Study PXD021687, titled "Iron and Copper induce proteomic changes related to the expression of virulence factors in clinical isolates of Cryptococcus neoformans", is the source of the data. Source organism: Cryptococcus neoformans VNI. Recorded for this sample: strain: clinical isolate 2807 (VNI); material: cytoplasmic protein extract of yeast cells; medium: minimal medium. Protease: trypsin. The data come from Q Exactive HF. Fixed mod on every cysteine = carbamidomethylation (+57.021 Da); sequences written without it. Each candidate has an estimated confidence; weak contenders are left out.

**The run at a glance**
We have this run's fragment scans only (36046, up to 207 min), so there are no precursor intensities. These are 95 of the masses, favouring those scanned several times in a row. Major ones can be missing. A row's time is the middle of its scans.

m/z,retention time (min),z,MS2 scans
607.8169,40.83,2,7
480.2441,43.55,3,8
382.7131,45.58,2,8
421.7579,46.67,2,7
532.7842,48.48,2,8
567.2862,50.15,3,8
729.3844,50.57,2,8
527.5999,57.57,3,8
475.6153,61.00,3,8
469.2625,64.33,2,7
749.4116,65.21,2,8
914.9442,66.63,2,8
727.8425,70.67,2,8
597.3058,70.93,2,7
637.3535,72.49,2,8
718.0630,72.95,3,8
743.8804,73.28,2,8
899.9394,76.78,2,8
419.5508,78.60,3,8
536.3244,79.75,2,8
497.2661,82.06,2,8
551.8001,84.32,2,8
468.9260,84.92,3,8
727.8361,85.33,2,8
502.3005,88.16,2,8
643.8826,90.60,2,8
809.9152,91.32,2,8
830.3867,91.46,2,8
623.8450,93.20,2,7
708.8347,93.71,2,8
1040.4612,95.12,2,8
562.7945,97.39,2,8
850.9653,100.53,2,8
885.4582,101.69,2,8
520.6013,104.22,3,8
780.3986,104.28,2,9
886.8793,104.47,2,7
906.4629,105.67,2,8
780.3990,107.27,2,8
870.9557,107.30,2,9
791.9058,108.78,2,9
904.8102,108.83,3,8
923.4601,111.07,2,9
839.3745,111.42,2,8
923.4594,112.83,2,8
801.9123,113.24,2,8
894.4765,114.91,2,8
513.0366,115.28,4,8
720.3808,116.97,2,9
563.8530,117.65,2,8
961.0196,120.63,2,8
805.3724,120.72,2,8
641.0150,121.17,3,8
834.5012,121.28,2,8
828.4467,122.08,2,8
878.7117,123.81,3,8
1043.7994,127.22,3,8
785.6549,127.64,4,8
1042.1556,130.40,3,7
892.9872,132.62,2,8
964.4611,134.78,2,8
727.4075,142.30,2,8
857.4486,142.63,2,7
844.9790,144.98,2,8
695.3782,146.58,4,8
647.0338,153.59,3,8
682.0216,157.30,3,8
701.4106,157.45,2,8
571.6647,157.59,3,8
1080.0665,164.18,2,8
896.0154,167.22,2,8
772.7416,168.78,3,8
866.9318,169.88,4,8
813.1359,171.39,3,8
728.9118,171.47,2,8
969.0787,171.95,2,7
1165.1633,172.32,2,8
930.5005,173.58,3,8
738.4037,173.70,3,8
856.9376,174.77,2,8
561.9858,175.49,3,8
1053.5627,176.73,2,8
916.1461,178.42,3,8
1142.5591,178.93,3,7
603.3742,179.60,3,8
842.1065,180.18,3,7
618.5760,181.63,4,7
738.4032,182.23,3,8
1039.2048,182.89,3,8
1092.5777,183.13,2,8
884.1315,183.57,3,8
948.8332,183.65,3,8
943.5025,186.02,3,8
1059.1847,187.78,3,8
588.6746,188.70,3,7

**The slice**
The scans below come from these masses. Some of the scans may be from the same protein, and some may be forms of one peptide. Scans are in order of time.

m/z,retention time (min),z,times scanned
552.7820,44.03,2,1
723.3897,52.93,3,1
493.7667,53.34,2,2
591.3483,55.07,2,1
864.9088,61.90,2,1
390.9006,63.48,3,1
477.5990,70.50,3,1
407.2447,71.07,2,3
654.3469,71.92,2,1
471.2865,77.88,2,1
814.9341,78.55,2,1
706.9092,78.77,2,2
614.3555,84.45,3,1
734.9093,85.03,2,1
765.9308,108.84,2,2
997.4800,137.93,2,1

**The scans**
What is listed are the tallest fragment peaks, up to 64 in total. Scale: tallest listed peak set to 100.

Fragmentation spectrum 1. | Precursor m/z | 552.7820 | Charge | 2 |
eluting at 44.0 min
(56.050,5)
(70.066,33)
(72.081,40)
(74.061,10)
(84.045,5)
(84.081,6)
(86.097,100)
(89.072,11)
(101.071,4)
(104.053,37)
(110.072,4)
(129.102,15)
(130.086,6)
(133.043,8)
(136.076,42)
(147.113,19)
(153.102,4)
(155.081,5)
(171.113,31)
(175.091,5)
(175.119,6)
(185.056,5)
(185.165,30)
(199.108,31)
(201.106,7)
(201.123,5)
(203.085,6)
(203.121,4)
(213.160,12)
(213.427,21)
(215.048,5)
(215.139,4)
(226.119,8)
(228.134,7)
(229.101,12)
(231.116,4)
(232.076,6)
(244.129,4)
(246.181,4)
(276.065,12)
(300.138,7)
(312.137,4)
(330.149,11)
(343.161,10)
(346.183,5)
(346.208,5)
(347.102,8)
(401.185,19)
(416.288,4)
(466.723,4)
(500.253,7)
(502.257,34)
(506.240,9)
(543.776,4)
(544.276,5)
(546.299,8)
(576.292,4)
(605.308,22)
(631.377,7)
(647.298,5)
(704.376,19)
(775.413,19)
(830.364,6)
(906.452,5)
Call: TPMAVVCAGAK (0.99)
Protein: Indigoidine synthase A family protein (CNAG_05600, J9VXP0)
Fragment ions: imm P = 70.066 | imm V = 72.081 | a1 = 74.061 | imm K-17 = 84.081 | imm M = 104.053 | y1-18 = 129.102 | y1-17 = 130.086 | imm C(cam) = 133.043 | y1 = 147.113 | a2 = 171.113 | int(MA-28) = 175.091 | b2 = 199.108 | int(PM-28) = 201.106 | y2-17 = 201.123 | int(MA) = 203.085 | int(PM) = 229.101 | int(CA) = 232.076 | int(PMA) = 300.138 | b3-18 = 312.137 | b3 = 330.149 | y4 = 346.208 | b4 = 401.185 | b5 = 500.253 | y10^2 = 502.257 | y5 = 506.240 | p-18^2 = 543.776 | p-18^2 iso1 = 544.276 | y6 = 605.308 | y7 = 704.376 | y8 = 775.413 | y9 = 906.452

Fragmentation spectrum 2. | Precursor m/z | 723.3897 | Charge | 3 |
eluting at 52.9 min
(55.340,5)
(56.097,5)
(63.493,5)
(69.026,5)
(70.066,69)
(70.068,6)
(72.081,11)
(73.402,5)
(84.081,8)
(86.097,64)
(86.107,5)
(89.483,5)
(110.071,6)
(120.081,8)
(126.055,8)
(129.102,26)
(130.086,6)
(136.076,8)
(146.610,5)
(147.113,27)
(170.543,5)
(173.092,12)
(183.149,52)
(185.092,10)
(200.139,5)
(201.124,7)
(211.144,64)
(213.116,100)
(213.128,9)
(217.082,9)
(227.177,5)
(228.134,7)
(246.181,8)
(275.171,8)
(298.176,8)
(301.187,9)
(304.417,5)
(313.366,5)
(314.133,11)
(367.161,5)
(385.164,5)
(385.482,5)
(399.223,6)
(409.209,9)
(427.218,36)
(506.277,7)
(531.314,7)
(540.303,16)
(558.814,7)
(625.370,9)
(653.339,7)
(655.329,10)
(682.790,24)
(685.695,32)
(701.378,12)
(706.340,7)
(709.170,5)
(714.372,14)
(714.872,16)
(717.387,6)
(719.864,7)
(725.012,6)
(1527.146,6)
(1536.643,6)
Call: LPSELDLSRPQSDAKPSTVK (0.99)
Protein: U3 small nucleolar RNA-associated protein 5 (CNAG_03602, J9VI77)
Fragment ions: imm P = 70.066 | imm V = 72.081 | imm K-17 = 84.081 | imm L/I = 86.097 | y1-18 = 129.102 | y1-17 = 130.086 | y1 = 147.113 | a2 = 183.149 | int(PS) = 185.092 | int(AK) = 200.139 | int(LS) = 201.124 | b2 = 211.144 | int(SE) = 217.082 | y2 = 246.181 | b3 = 298.176 | int(PSE) = 314.133 | a4 = 399.223 | b4-18 = 409.209 | b4 = 427.218 | b9^2 = 506.277 | y5 = 531.314 | b5 = 540.303 | b12-18^2 = 653.339 | b6 = 655.329 | y19^3 = 685.695 | p-18^3 = 717.387 | b13^2 = 719.864

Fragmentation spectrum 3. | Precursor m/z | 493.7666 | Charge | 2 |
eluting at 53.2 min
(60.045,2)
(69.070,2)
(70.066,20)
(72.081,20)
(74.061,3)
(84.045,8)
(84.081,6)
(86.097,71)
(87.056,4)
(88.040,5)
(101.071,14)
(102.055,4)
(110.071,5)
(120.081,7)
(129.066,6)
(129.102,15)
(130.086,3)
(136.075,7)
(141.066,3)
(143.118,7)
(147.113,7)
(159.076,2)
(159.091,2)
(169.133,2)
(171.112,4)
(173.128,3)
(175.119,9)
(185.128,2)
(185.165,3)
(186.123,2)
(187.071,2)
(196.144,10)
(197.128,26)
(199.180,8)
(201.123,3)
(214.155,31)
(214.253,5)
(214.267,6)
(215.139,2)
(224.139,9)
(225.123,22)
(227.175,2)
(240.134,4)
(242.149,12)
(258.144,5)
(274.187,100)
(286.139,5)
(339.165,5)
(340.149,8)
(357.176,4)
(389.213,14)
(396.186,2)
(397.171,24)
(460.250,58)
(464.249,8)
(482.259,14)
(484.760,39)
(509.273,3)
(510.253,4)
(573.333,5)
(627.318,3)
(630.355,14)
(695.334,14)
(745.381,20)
Call: QLDGIADVR (0.99)
Protein: Indigoidine synthase A family protein (CNAG_05600, J9VXP0)
Fragment ions: imm V = 72.081 | imm Q-17 = 84.045 | imm L/I = 86.097 | imm D = 88.040 | a1 = 101.071 | int(GI-28) = 143.118 | int(AD-28) = 159.076 | int(GI) = 171.112 | y1 = 175.119 | int(IA) = 185.128 | int(AD) = 187.071 | a2 = 214.155 | b2-18 = 224.139 | b2-17 = 225.123 | b2 = 242.149 | y2 = 274.187 | int(LDG) = 286.139 | b3-18 = 339.165 | b3-17 = 340.149 | b3 = 357.176 | y3 = 389.213 | b4-18 = 396.186 | b4-17 = 397.171 | y4 = 460.250 | p-18^2 = 484.760 | b5-18 = 509.273 | b5-17 = 510.253 | y5 = 573.333 | y6 = 630.355 | b7-18 = 695.334 | y7 = 745.381

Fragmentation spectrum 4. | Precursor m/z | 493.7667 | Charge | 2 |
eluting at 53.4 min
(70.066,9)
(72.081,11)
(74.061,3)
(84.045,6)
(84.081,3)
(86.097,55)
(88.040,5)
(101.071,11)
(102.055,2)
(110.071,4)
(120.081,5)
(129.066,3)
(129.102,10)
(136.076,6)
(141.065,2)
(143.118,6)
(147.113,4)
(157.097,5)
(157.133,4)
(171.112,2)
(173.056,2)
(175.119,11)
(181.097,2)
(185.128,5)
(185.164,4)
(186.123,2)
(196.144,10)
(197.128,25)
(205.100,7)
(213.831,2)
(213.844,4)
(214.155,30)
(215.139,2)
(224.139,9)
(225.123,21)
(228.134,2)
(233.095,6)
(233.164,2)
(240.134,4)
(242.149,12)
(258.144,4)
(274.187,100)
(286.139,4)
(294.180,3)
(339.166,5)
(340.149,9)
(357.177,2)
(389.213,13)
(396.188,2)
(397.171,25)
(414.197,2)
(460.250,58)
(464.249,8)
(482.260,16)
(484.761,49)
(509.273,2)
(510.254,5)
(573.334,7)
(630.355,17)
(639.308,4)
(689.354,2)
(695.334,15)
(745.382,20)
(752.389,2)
Same precursor as scan 3 and at about the same time. Shared peaks include that scan's b3, y1, y2, y3, y4, y5, y6 and y7.
Call: QLDGIADVR (0.99)
Protein: Indigoidine synthase A family protein (CNAG_05600, J9VXP0)
Fragment ions: imm V = 72.081 | imm Q-17 = 84.045 | imm L/I = 86.097 | imm D = 88.040 | a1 = 101.071 | int(GI-28) = 143.118 | int(IA-28) = 157.133 | int(GI) = 171.112 | int(DG) = 173.056 | y1 = 175.119 | int(IA) = 185.128 | a2 = 214.155 | b2-18 = 224.139 | b2-17 = 225.123 | b2 = 242.149 | y2 = 274.187 | int(LDG) = 286.139 | b3-18 = 339.166 | b3-17 = 340.149 | b3 = 357.177 | y3 = 389.213 | b4-18 = 396.188 | b4-17 = 397.171 | b4 = 414.197 | y4 = 460.250 | p-18^2 = 484.761 | b5-18 = 509.273 | b5-17 = 510.254 | y5 = 573.334 | y6 = 630.355 | b7-18 = 695.334 | y7 = 745.382

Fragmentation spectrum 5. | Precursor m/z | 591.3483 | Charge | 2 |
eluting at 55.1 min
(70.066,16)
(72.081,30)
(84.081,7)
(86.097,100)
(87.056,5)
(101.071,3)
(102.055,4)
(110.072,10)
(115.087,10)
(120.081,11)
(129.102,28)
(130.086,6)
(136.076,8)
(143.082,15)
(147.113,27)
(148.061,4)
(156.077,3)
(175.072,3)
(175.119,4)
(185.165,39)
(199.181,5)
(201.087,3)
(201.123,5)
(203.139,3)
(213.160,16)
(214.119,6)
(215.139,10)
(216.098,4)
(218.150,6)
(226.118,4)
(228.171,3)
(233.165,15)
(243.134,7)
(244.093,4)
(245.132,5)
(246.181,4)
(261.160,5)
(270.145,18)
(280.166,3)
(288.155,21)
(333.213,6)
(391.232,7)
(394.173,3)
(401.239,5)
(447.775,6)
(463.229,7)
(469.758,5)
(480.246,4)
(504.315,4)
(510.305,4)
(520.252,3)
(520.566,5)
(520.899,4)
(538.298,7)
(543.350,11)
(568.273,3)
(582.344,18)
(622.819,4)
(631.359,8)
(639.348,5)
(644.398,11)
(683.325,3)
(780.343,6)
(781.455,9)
Call: unknown

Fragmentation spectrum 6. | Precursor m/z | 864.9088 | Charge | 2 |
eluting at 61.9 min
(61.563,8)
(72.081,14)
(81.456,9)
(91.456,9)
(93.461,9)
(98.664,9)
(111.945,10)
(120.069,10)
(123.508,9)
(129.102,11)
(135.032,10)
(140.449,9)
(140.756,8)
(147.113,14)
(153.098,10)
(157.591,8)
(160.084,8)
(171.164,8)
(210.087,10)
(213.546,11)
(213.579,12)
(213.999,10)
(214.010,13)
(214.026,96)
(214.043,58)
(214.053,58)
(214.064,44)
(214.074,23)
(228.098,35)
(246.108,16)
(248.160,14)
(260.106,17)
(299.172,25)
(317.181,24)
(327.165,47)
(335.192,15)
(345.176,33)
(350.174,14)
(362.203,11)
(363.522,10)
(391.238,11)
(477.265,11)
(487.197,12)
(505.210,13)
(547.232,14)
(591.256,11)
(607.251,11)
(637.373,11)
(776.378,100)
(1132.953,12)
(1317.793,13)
Call: ASSVCFTTVPSDAASTK (0.99)
Protein: U3 small nucleolar RNA-associated protein 5 (CNAG_03602, J9VI77)
Fragment ions: imm V = 72.081 | y1-18 = 129.102 | y1 = 147.113 | b3-18 = 228.098 | b3 = 246.108 | y2 = 248.160 | y3-18 = 317.181 | b4-18 = 327.165 | y3 = 335.192 | b4 = 345.176 | y5 = 477.265 | b5-18 = 487.197 | b5 = 505.210 | y8 = 776.378

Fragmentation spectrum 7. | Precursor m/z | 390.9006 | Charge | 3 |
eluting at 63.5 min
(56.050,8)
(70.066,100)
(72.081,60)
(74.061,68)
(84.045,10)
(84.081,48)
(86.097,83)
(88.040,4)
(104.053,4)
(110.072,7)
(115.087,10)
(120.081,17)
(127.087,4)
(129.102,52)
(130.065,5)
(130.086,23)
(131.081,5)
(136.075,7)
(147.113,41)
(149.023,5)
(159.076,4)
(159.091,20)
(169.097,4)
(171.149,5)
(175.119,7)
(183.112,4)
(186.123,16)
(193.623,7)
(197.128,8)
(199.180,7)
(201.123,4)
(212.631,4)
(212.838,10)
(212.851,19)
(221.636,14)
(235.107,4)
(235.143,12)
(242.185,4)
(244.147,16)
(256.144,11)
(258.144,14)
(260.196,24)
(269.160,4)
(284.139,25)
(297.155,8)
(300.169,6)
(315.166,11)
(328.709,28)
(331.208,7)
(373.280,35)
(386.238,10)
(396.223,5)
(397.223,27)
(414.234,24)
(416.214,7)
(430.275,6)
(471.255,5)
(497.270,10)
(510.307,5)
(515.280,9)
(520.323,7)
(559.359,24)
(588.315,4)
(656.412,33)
Call: GKEVTPWLLK (0.99)
Protein: Indigoidine synthase A family protein (CNAG_05600, J9VXP0)
Fragment ions: imm P = 70.066 | imm V = 72.081 | y1^2 = 74.061 | imm E-18 = 84.045 | imm K-17 = 84.081 | imm L/I = 86.097 | y1-18 = 129.102 | y1-17 = 130.086 | y1 = 147.113 | imm W = 159.091 | b2-17 = 169.097 | int(VT-18) = 183.112 | b2 = 186.123 | int(VT) = 201.123 | y2-18 = 242.185 | int(PW-28) = 256.144 | b5^2 = 258.144 | y2 = 260.196 | int(PW) = 284.139 | b3-18 = 297.155 | int(WL) = 300.169 | b3 = 315.166 | y5^2 = 328.709 | y3 = 373.280 | a4 = 386.238 | b4-18 = 396.223 | int(PWL) = 397.223 | b4 = 414.234 | b5-18 = 497.270 | int(PWLL) = 510.307 | b5 = 515.280 | y4 = 559.359 | y5 = 656.412

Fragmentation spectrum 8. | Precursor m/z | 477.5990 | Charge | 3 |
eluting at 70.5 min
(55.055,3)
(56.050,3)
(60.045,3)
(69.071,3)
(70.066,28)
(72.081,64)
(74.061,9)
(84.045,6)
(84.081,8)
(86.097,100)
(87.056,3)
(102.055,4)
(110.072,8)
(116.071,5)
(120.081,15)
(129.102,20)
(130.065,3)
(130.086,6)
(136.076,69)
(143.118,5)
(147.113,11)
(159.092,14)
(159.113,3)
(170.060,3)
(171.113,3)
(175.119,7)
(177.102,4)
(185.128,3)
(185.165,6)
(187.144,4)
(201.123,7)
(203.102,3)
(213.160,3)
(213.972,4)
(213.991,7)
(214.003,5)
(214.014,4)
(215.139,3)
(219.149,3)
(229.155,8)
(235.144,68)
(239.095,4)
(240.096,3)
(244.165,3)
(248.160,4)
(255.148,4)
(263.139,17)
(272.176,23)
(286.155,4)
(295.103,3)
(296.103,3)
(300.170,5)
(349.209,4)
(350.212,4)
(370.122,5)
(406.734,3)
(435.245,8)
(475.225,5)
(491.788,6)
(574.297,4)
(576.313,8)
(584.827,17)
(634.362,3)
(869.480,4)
Call: YVWIGHNVLTTK (0.99)
Protein: Mechanosensitive ion channel protein (CNAG_01704, J9VUJ9)
Fragment ions: imm V = 72.081 | y1^2 = 74.061 | imm K-17 = 84.081 | imm L/I = 86.097 | imm N = 87.056 | imm H = 110.072 | y2-17^2 = 116.071 | y1-18 = 129.102 | y1-17 = 130.086 | imm Y = 136.076 | int(IG-28) = 143.118 | y1 = 147.113 | imm W = 159.092 | int(IG) = 171.113 | int(VL-28) = 185.165 | int(LT-28) = 187.144 | int(TT) = 203.102 | int(VL) = 213.160 | int(LT) = 215.139 | a2 = 235.144 | y2 = 248.160 | b2 = 263.139 | y5-18^2 = 272.176 | int(VW) = 286.155 | int(WI) = 300.170 | y3 = 349.209 | y7^2 = 406.734 | y8^2 = 435.245 | y9^2 = 491.788 | y10-17^2 = 576.313 | y10^2 = 584.827 | y11^2 = 634.362 | y8 = 869.480

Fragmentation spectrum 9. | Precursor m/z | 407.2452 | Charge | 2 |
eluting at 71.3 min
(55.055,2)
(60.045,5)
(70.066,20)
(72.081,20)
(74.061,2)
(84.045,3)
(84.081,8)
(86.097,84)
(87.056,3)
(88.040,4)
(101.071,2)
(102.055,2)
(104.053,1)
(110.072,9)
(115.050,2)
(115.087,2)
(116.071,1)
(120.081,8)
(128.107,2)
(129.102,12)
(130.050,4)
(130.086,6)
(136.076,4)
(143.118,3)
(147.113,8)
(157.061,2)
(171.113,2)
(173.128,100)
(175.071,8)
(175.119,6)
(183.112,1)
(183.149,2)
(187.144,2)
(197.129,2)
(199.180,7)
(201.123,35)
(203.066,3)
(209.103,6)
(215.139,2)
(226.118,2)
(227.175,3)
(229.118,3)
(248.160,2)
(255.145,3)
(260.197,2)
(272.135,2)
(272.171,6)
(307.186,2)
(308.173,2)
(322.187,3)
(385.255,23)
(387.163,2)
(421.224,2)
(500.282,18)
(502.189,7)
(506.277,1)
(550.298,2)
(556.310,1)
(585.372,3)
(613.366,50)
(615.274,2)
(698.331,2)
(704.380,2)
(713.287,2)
Call: SILDIPR (0.99)
Protein: Indigoidine synthase A family protein (CNAG_05600, J9VXP0)
Fragment ions: a1 = 60.045 | imm P = 70.066 | imm L/I = 86.097 | imm D = 88.040 | a2 = 173.128 | y1 = 175.119 | b2-18 = 183.112 | int(IL-28) = 199.180 | b2 = 201.123 | int(IL) = 227.175 | int(LD) = 229.118 | y2-17 = 255.145 | y2 = 272.171 | y5^2 = 307.186 | y3 = 385.255 | y4 = 500.282 | y5 = 613.366

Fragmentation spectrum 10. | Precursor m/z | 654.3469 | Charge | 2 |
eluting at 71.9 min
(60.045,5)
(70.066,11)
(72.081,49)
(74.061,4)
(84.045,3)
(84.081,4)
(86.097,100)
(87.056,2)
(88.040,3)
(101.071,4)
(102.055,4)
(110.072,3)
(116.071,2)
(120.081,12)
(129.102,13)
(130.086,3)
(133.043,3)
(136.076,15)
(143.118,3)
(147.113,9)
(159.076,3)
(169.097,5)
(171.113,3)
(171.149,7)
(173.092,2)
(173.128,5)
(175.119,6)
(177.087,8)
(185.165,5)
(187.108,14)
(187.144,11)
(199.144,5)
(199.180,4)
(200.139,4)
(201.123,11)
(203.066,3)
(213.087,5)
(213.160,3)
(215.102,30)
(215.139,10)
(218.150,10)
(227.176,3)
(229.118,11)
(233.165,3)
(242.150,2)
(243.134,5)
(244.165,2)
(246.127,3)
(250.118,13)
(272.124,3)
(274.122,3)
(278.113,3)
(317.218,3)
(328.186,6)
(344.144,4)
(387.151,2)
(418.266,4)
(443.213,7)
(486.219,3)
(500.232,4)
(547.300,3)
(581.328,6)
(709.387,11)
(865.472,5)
Call: VDIDGVQYTVAK (0.99)
Protein: Mechanosensitive ion channel protein (CNAG_01704, J9VUJ9)
Fragment ions: imm V = 72.081 | imm T = 74.061 | imm Q-17 = 84.045 | imm K-17 = 84.081 | imm L/I = 86.097 | imm D = 88.040 | imm Q = 101.071 | y1-18 = 129.102 | y1-17 = 130.086 | imm Y = 136.076 | int(VA-28) = 143.118 | y1 = 147.113 | int(VA) = 171.113 | a2 = 187.108 | y2-18 = 200.139 | y2-17 = 201.123 | b2 = 215.102 | y2 = 218.150 | int(DI) = 229.118 | int(DGV) = 272.124 | y3 = 317.218 | b3 = 328.186 | int(DID) = 344.144 | y4 = 418.266 | b4 = 443.213 | b5 = 500.232 | y10^2 = 547.300 | y5 = 581.328 | y6 = 709.387 | y8 = 865.472

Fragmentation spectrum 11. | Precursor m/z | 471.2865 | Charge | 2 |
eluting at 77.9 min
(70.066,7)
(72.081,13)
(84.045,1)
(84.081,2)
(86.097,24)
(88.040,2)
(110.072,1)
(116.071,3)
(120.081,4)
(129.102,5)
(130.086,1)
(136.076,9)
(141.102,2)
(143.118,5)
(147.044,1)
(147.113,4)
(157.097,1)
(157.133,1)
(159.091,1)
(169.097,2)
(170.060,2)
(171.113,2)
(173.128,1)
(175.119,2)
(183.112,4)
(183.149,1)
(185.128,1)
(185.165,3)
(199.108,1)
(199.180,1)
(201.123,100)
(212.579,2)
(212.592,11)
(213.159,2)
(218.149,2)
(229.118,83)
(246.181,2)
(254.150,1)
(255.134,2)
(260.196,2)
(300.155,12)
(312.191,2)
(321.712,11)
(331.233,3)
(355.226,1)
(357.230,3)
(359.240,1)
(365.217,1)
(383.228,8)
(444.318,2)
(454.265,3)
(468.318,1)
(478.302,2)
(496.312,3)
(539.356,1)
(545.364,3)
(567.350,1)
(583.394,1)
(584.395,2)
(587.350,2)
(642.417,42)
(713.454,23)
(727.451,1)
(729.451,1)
Call: DLAPTLALK (0.99)
Protein: Indigoidine synthase A family protein (CNAG_05600, J9VXP0)
Fragment ions: imm P = 70.066 | imm K-17 = 84.081 | imm L/I = 86.097 | a1 = 88.040 | y1-18 = 129.102 | y1-17 = 130.086 | int(AP-28) = 141.102 | y1 = 147.113 | int(LA-28) = 157.133 | int(AP) = 169.097 | int(PT-28) = 171.113 | int(LA) = 185.128 | int(PT) = 199.108 | a2 = 201.123 | b2 = 229.118 | y2 = 260.196 | b3 = 300.155 | int(PTL) = 312.191 | y6^2 = 321.712 | y3 = 331.233 | y7^2 = 357.230 | int(LAPT) = 383.228 | y4 = 444.318 | int(PTLAL) = 496.312 | y5 = 545.364 | y6 = 642.417 | y7 = 713.454

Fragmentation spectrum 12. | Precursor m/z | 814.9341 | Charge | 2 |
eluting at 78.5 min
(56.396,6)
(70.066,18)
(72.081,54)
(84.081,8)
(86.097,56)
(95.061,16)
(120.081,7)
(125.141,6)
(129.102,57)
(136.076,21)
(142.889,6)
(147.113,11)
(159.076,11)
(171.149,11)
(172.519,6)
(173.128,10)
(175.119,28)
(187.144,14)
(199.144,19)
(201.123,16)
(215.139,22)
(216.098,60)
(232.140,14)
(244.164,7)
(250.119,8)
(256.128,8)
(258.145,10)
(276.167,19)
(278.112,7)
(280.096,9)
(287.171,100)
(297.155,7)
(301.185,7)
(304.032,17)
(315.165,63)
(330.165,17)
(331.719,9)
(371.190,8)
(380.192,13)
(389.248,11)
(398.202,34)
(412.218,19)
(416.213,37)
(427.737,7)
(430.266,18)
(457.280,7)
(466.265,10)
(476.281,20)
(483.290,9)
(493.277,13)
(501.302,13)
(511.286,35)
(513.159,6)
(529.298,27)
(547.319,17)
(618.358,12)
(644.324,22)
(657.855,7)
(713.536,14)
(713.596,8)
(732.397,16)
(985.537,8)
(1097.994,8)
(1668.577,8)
Call: SAGVTLDGPVNAASLTR (0.99)
Protein: U3 small nucleolar RNA-associated protein 5 (CNAG_03602, J9VI77)
Fragment ions: imm P = 70.066 | imm V = 72.081 | imm L/I = 86.097 | b2 = 159.076 | int(VT-28) = 173.128 | y1 = 175.119 | int(TL-28) = 187.144 | int(VT) = 201.123 | int(TL) = 215.139 | b3 = 216.098 | int(GVT) = 258.145 | y2 = 276.167 | a4 = 287.171 | b4-18 = 297.155 | b4 = 315.165 | int(TLD) = 330.165 | y3 = 389.248 | b5-18 = 398.202 | b5 = 416.213 | y4 = 476.281 | y10^2 = 493.277 | a6 = 501.302 | b6-18 = 511.286 | b6 = 529.298 | y5 = 547.319 | y6 = 618.358 | b7 = 644.324 | y13^2 = 657.855 | y7 = 732.397 | y10 = 985.537

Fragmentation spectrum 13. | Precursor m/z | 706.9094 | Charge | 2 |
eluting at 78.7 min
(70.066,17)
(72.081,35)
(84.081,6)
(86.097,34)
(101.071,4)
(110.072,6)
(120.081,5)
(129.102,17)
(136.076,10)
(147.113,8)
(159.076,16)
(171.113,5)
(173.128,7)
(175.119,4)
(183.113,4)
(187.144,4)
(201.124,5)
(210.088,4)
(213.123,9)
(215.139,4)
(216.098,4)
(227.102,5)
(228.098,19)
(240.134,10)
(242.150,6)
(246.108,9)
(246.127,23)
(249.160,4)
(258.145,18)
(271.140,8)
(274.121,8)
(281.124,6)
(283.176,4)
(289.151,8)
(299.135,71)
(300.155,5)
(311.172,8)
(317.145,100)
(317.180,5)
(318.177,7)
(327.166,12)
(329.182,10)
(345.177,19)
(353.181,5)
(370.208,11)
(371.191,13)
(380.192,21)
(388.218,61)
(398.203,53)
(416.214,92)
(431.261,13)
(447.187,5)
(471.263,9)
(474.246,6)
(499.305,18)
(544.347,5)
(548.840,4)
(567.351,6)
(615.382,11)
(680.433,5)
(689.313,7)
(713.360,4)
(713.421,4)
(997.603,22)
Call: ASSAVPATIAIINGK (0.99)
Protein: Indigoidine synthase A family protein (CNAG_05600, J9VXP0)
Fragment ions: imm P = 70.066 | imm V = 72.081 | imm K-17 = 84.081 | imm L/I = 86.097 | y1-18 = 129.102 | y1 = 147.113 | b2 = 159.076 | int(AV) = 171.113 | int(TI-28) = 187.144 | int(TI) = 215.139 | b3-18 = 228.098 | int(SAV-18) = 240.134 | b3 = 246.108 | int(SAV) = 258.145 | a4 = 289.151 | b4-18 = 299.135 | b4 = 317.145 | y3 = 318.177 | int(SSAV) = 345.177 | a5 = 388.218 | b5-18 = 398.203 | b5 = 416.214 | y4 = 431.261 | y10^2 = 499.305 | y5 = 544.347 | y11^2 = 548.840 | int(PATIAI) = 567.351 | y6 = 615.382 | y10 = 997.603

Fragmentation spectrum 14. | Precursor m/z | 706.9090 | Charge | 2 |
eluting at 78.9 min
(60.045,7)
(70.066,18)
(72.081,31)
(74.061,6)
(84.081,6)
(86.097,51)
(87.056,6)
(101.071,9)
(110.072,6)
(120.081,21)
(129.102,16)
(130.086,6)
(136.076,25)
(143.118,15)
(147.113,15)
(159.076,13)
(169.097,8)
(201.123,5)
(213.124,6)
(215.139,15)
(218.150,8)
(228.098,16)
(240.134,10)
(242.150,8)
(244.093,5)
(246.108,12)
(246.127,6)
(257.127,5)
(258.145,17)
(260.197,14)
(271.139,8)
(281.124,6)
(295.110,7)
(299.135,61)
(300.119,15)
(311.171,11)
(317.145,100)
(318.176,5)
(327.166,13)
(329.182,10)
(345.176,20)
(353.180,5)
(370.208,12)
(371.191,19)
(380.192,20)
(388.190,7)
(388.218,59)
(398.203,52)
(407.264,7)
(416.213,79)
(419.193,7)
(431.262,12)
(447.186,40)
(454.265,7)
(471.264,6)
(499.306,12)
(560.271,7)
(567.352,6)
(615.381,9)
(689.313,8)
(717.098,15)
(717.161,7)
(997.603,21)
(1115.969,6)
Same precursor as scan 13 and at about the same time. Shared peaks include scan 13's b4, b5, y1, y3, y4, y6, y10 and y10^2.
Call: ASSAVPATIAIINGK (0.99)
Protein: Indigoidine synthase A family protein (CNAG_05600, J9VXP0)
Fragment ions: imm S = 60.045 | imm P = 70.066 | imm V = 72.081 | imm T = 74.061 | imm K-17 = 84.081 | imm L/I = 86.097 | imm N = 87.056 | y1-18 = 129.102 | y1-17 = 130.086 | y1 = 147.113 | b2 = 159.076 | int(PA) = 169.097 | int(TI) = 215.139 | b3-18 = 228.098 | int(SAV-18) = 240.134 | b3 = 246.108 | int(SAV) = 258.145 | b4-18 = 299.135 | b4 = 317.145 | y3 = 318.176 | int(SSAV) = 345.176 | a5 = 388.218 | b5-18 = 398.203 | b5 = 416.213 | y4 = 431.262 | int(PATIA) = 454.265 | y10^2 = 499.306 | int(PATIAI) = 567.352 | y6 = 615.381 | y10 = 997.603

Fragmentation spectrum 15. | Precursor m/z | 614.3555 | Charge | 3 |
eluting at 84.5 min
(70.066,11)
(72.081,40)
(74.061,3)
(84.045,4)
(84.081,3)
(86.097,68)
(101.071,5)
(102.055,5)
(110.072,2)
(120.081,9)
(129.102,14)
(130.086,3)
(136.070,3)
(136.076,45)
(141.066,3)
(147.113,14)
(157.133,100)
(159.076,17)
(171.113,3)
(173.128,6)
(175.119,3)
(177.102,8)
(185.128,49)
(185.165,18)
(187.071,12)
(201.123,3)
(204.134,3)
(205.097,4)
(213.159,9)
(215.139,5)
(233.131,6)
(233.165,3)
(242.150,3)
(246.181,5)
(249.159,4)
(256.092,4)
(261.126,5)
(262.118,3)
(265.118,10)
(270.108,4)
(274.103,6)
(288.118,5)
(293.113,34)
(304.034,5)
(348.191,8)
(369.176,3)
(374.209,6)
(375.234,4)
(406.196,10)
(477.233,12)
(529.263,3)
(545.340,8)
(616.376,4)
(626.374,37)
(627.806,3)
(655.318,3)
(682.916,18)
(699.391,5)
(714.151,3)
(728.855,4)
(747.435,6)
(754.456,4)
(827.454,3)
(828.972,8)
Call: AIYELPEGGLRPVTVVK (0.90)
Protein: U3 small nucleolar RNA-associated protein 5 (CNAG_03602, J9VI77)
Fragment ions: imm P = 70.066 | imm V = 72.081 | y1^2 = 74.061 | imm E-18 = 84.045 | imm K-17 = 84.081 | imm L/I = 86.097 | imm E = 102.055 | y1-18 = 129.102 | y1-17 = 130.086 | imm Y = 136.076 | y1 = 147.113 | a2 = 157.133 | int(EG-28) = 159.076 | int(GL) = 171.113 | y3^2 = 173.128 | b2 = 185.128 | int(EG) = 187.071 | int(VT) = 201.123 | y4-17^2 = 215.139 | y2 = 246.181 | int(YE-28) = 265.118 | int(YE) = 293.113 | b3 = 348.191 | int(IYE) = 406.196 | b4 = 477.233 | y12^2 = 626.374 | y13^2 = 682.916 | y14^2 = 747.435 | y15^2 = 828.972

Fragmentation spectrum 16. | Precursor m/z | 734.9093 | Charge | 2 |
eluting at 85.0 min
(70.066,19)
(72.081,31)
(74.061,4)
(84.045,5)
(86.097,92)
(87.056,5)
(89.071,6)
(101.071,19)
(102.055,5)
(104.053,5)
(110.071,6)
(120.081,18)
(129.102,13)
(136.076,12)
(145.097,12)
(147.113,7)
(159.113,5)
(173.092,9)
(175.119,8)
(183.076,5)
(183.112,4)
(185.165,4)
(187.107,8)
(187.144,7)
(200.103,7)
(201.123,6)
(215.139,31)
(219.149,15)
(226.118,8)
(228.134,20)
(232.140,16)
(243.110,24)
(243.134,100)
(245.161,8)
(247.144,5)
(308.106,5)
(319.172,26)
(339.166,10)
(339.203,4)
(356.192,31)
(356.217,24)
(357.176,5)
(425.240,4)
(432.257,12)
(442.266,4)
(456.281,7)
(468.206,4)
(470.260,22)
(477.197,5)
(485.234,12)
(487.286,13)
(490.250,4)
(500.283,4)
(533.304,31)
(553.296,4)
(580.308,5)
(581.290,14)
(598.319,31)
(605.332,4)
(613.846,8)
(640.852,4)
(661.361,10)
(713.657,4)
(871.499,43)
Call: LELNQPLQTLSGR (0.99)
Protein: U3 small nucleolar RNA-associated protein 5 (CNAG_03602, J9VI77)
Fragment ions: imm P = 70.066 | imm T = 74.061 | imm E-18 = 84.045 | imm L/I = 86.097 | imm N = 87.056 | imm Q = 101.071 | imm E = 102.055 | y1 = 175.119 | int(LS-18) = 183.112 | int(LS) = 201.123 | a2 = 215.139 | int(QP) = 226.118 | int(LN) = 228.134 | y2 = 232.140 | int(NQ) = 243.110 | b2 = 243.134 | y3 = 319.172 | int(ELN-18) = 339.166 | int(QPL) = 339.203 | int(LNQ) = 356.192 | b3 = 356.217 | int(ELN) = 357.176 | y4 = 432.257 | a4 = 442.266 | int(LQTL) = 456.281 | b4 = 470.260 | int(ELNQ) = 485.234 | y9^2 = 500.283 | y5 = 533.304 | b5-18 = 580.308 | b5-17 = 581.290 | b5 = 598.319 | y11-17^2 = 605.332 | y11^2 = 613.846 | y6 = 661.361 | y8 = 871.499

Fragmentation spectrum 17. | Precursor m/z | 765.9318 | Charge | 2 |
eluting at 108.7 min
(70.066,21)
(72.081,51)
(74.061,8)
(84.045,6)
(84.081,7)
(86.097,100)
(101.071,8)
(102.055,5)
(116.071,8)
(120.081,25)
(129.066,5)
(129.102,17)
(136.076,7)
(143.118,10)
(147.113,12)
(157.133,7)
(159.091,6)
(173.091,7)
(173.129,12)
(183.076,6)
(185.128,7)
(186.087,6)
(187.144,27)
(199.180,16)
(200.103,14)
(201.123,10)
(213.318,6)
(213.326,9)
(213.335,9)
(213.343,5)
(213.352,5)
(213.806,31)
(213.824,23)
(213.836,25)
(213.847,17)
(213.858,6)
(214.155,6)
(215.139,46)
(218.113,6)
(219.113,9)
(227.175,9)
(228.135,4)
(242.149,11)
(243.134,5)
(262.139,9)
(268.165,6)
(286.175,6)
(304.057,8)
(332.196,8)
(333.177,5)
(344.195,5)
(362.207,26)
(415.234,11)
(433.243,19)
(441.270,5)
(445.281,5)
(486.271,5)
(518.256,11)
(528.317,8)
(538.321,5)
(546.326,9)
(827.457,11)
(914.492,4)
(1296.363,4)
Call: TLFALASPVLGQADK (0.99)
Protein: U3 small nucleolar RNA-associated protein 5 (CNAG_03602, J9VI77)
Fragment ions: imm P = 70.066 | imm V = 72.081 | a1 = 74.061 | imm Q-17 = 84.045 | imm K-17 = 84.081 | imm L/I = 86.097 | imm Q = 101.071 | imm F = 120.081 | y1-18 = 129.102 | y1 = 147.113 | int(AL-28) = 157.133 | int(AL) = 185.128 | int(GQ) = 186.087 | a2 = 187.144 | int(QA) = 200.103 | b2 = 215.139 | int(FA) = 219.113 | y2 = 262.139 | int(LFA) = 332.196 | y3 = 333.177 | b3-18 = 344.195 | b3 = 362.207 | b4-18 = 415.234 | b4 = 433.243 | int(LFAL) = 445.281 | y5 = 518.256 | b5-18 = 528.317 | b5 = 546.326 | y8 = 827.457 | y9 = 914.492

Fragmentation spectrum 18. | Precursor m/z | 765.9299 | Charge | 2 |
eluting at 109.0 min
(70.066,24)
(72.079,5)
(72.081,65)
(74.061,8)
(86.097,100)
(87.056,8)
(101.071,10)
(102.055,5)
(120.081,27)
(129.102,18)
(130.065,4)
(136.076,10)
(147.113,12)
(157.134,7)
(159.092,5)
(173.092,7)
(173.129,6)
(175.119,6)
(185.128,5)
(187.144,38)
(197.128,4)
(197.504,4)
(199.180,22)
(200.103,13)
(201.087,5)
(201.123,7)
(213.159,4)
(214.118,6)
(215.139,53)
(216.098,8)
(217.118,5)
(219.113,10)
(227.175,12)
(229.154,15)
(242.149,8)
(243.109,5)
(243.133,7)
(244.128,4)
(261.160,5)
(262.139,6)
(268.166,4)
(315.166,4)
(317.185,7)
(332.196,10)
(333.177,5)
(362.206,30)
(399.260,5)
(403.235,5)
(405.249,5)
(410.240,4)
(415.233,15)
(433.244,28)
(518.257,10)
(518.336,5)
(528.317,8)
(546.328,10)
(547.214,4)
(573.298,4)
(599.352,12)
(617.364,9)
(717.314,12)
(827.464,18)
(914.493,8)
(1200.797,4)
Same precursor as scan 17 and at about the same time. Recurring here: scan 17's b4, b5, y1, y2, y3, y5, y8 and y9.
Call: TLFALASPVLGQADK (0.99)
Protein: U3 small nucleolar RNA-associated protein 5 (CNAG_03602, J9VI77)
Fragment ions: imm P = 70.066 | imm V = 72.081 | a1 = 74.061 | imm L/I = 86.097 | imm Q = 101.071 | imm F = 120.081 | y1-18 = 129.102 | y1 = 147.113 | int(AL-28) = 157.134 | int(AL) = 185.128 | a2 = 187.144 | b2-18 = 197.128 | int(QA) = 200.103 | int(VL) = 213.159 | b2 = 215.139 | int(FA) = 219.113 | y2-18 = 244.128 | int(LF) = 261.160 | y2 = 262.139 | y3-18 = 315.166 | int(LFA) = 332.196 | y3 = 333.177 | b3 = 362.206 | int(FALA) = 403.235 | a4 = 405.249 | b4-18 = 415.233 | b4 = 433.244 | y5 = 518.257 | a5 = 518.336 | b5-18 = 528.317 | b5 = 546.328 | b6-18 = 599.352 | b6 = 617.364 | y8 = 827.464 | y9 = 914.493

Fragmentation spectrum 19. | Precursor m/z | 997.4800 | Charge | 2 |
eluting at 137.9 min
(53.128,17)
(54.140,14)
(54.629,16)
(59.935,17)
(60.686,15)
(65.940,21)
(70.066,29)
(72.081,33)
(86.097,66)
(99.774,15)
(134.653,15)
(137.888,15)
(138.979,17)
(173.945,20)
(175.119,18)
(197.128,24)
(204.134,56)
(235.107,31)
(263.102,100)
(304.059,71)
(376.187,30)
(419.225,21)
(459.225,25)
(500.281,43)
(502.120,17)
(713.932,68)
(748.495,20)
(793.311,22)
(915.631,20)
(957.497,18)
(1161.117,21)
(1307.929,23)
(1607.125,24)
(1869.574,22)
Call: DFLPVFDVTVDDMPAQGK (0.60)
Protein: Mechanosensitive ion channel protein (CNAG_01704, J9VUJ9), if the peptide is right
Fragment ions: imm P = 70.066 | imm V = 72.081 | imm L/I = 86.097 | y2 = 204.134 | a2 = 235.107 | b2 = 263.102 | b3 = 376.187 | int(PVFD) = 459.225 | y5 = 500.281

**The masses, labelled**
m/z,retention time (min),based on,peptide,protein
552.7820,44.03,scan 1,TPMAVVCAGAK,Indigoidine synthase A family protein (J9VXP0)
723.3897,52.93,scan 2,LPSELDLSRPQSDAKPSTVK,U3 small nucleolar RNA-associated protein 5 (J9VI77)
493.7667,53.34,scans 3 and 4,QLDGIADVR,Indigoidine synthase A family protein (J9VXP0)
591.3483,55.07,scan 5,unknown,-
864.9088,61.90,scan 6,ASSVCFTTVPSDAASTK,U3 small nucleolar RNA-associated protein 5 (J9VI77)
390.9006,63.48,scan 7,GKEVTPWLLK,Indigoidine synthase A family protein (J9VXP0)
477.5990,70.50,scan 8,YVWIGHNVLTTK,Mechanosensitive ion channel protein (J9VUJ9)
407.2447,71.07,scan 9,SILDIPR,Indigoidine synthase A family protein (J9VXP0)
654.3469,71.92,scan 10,VDIDGVQYTVAK,Mechanosensitive ion channel protein (J9VUJ9)
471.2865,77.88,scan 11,DLAPTLALK,Indigoidine synthase A family protein (J9VXP0)
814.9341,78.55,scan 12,SAGVTLDGPVNAASLTR,U3 small nucleolar RNA-associated protein 5 (J9VI77)
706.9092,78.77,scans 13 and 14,ASSAVPATIAIINGK,Indigoidine synthase A family protein (J9VXP0)
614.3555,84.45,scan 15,AIYELPEGGLRPVTVVK,U3 small nucleolar RNA-associated protein 5 (J9VI77)
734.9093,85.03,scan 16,LELNQPLQTLSGR,U3 small nucleolar RNA-associated protein 5 (J9VI77)
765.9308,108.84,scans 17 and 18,TLFALASPVLGQADK,U3 small nucleolar RNA-associated protein 5 (J9VI77)
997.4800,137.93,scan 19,DFLPVFDVTVDDMPAQGK (uncertain),"Mechanosensitive ion channel protein (J9VUJ9), if the peptide is right"

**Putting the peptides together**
- Scans 1, 3, 4, 7, 9, 11, 13 and 14: 6 peptides of Indigoidine synthase A family protein (CNAG_05600, J9VXP0). These scans cover residues 85-99, 108-116, 130-138, 188-205 and 301-310 of its 773 residues.
- Scans 2, 6, 12, 15, 16, 17 and 18: 6 peptides of U3 small nucleolar RNA-associated protein 5 (CNAG_03602, J9VI77). These scans cover residues 38-52, 75-91, 302-321, 365-381, 457-473 and 583-595 of its 714 residues.
- Scans 8 and 10: 2 peptides of Mechanosensitive ion channel protein (CNAG_01704, J9VUJ9). These scans cover residues 637-648 and 663-674 of its 895 residues. Scan 19 may belong here too.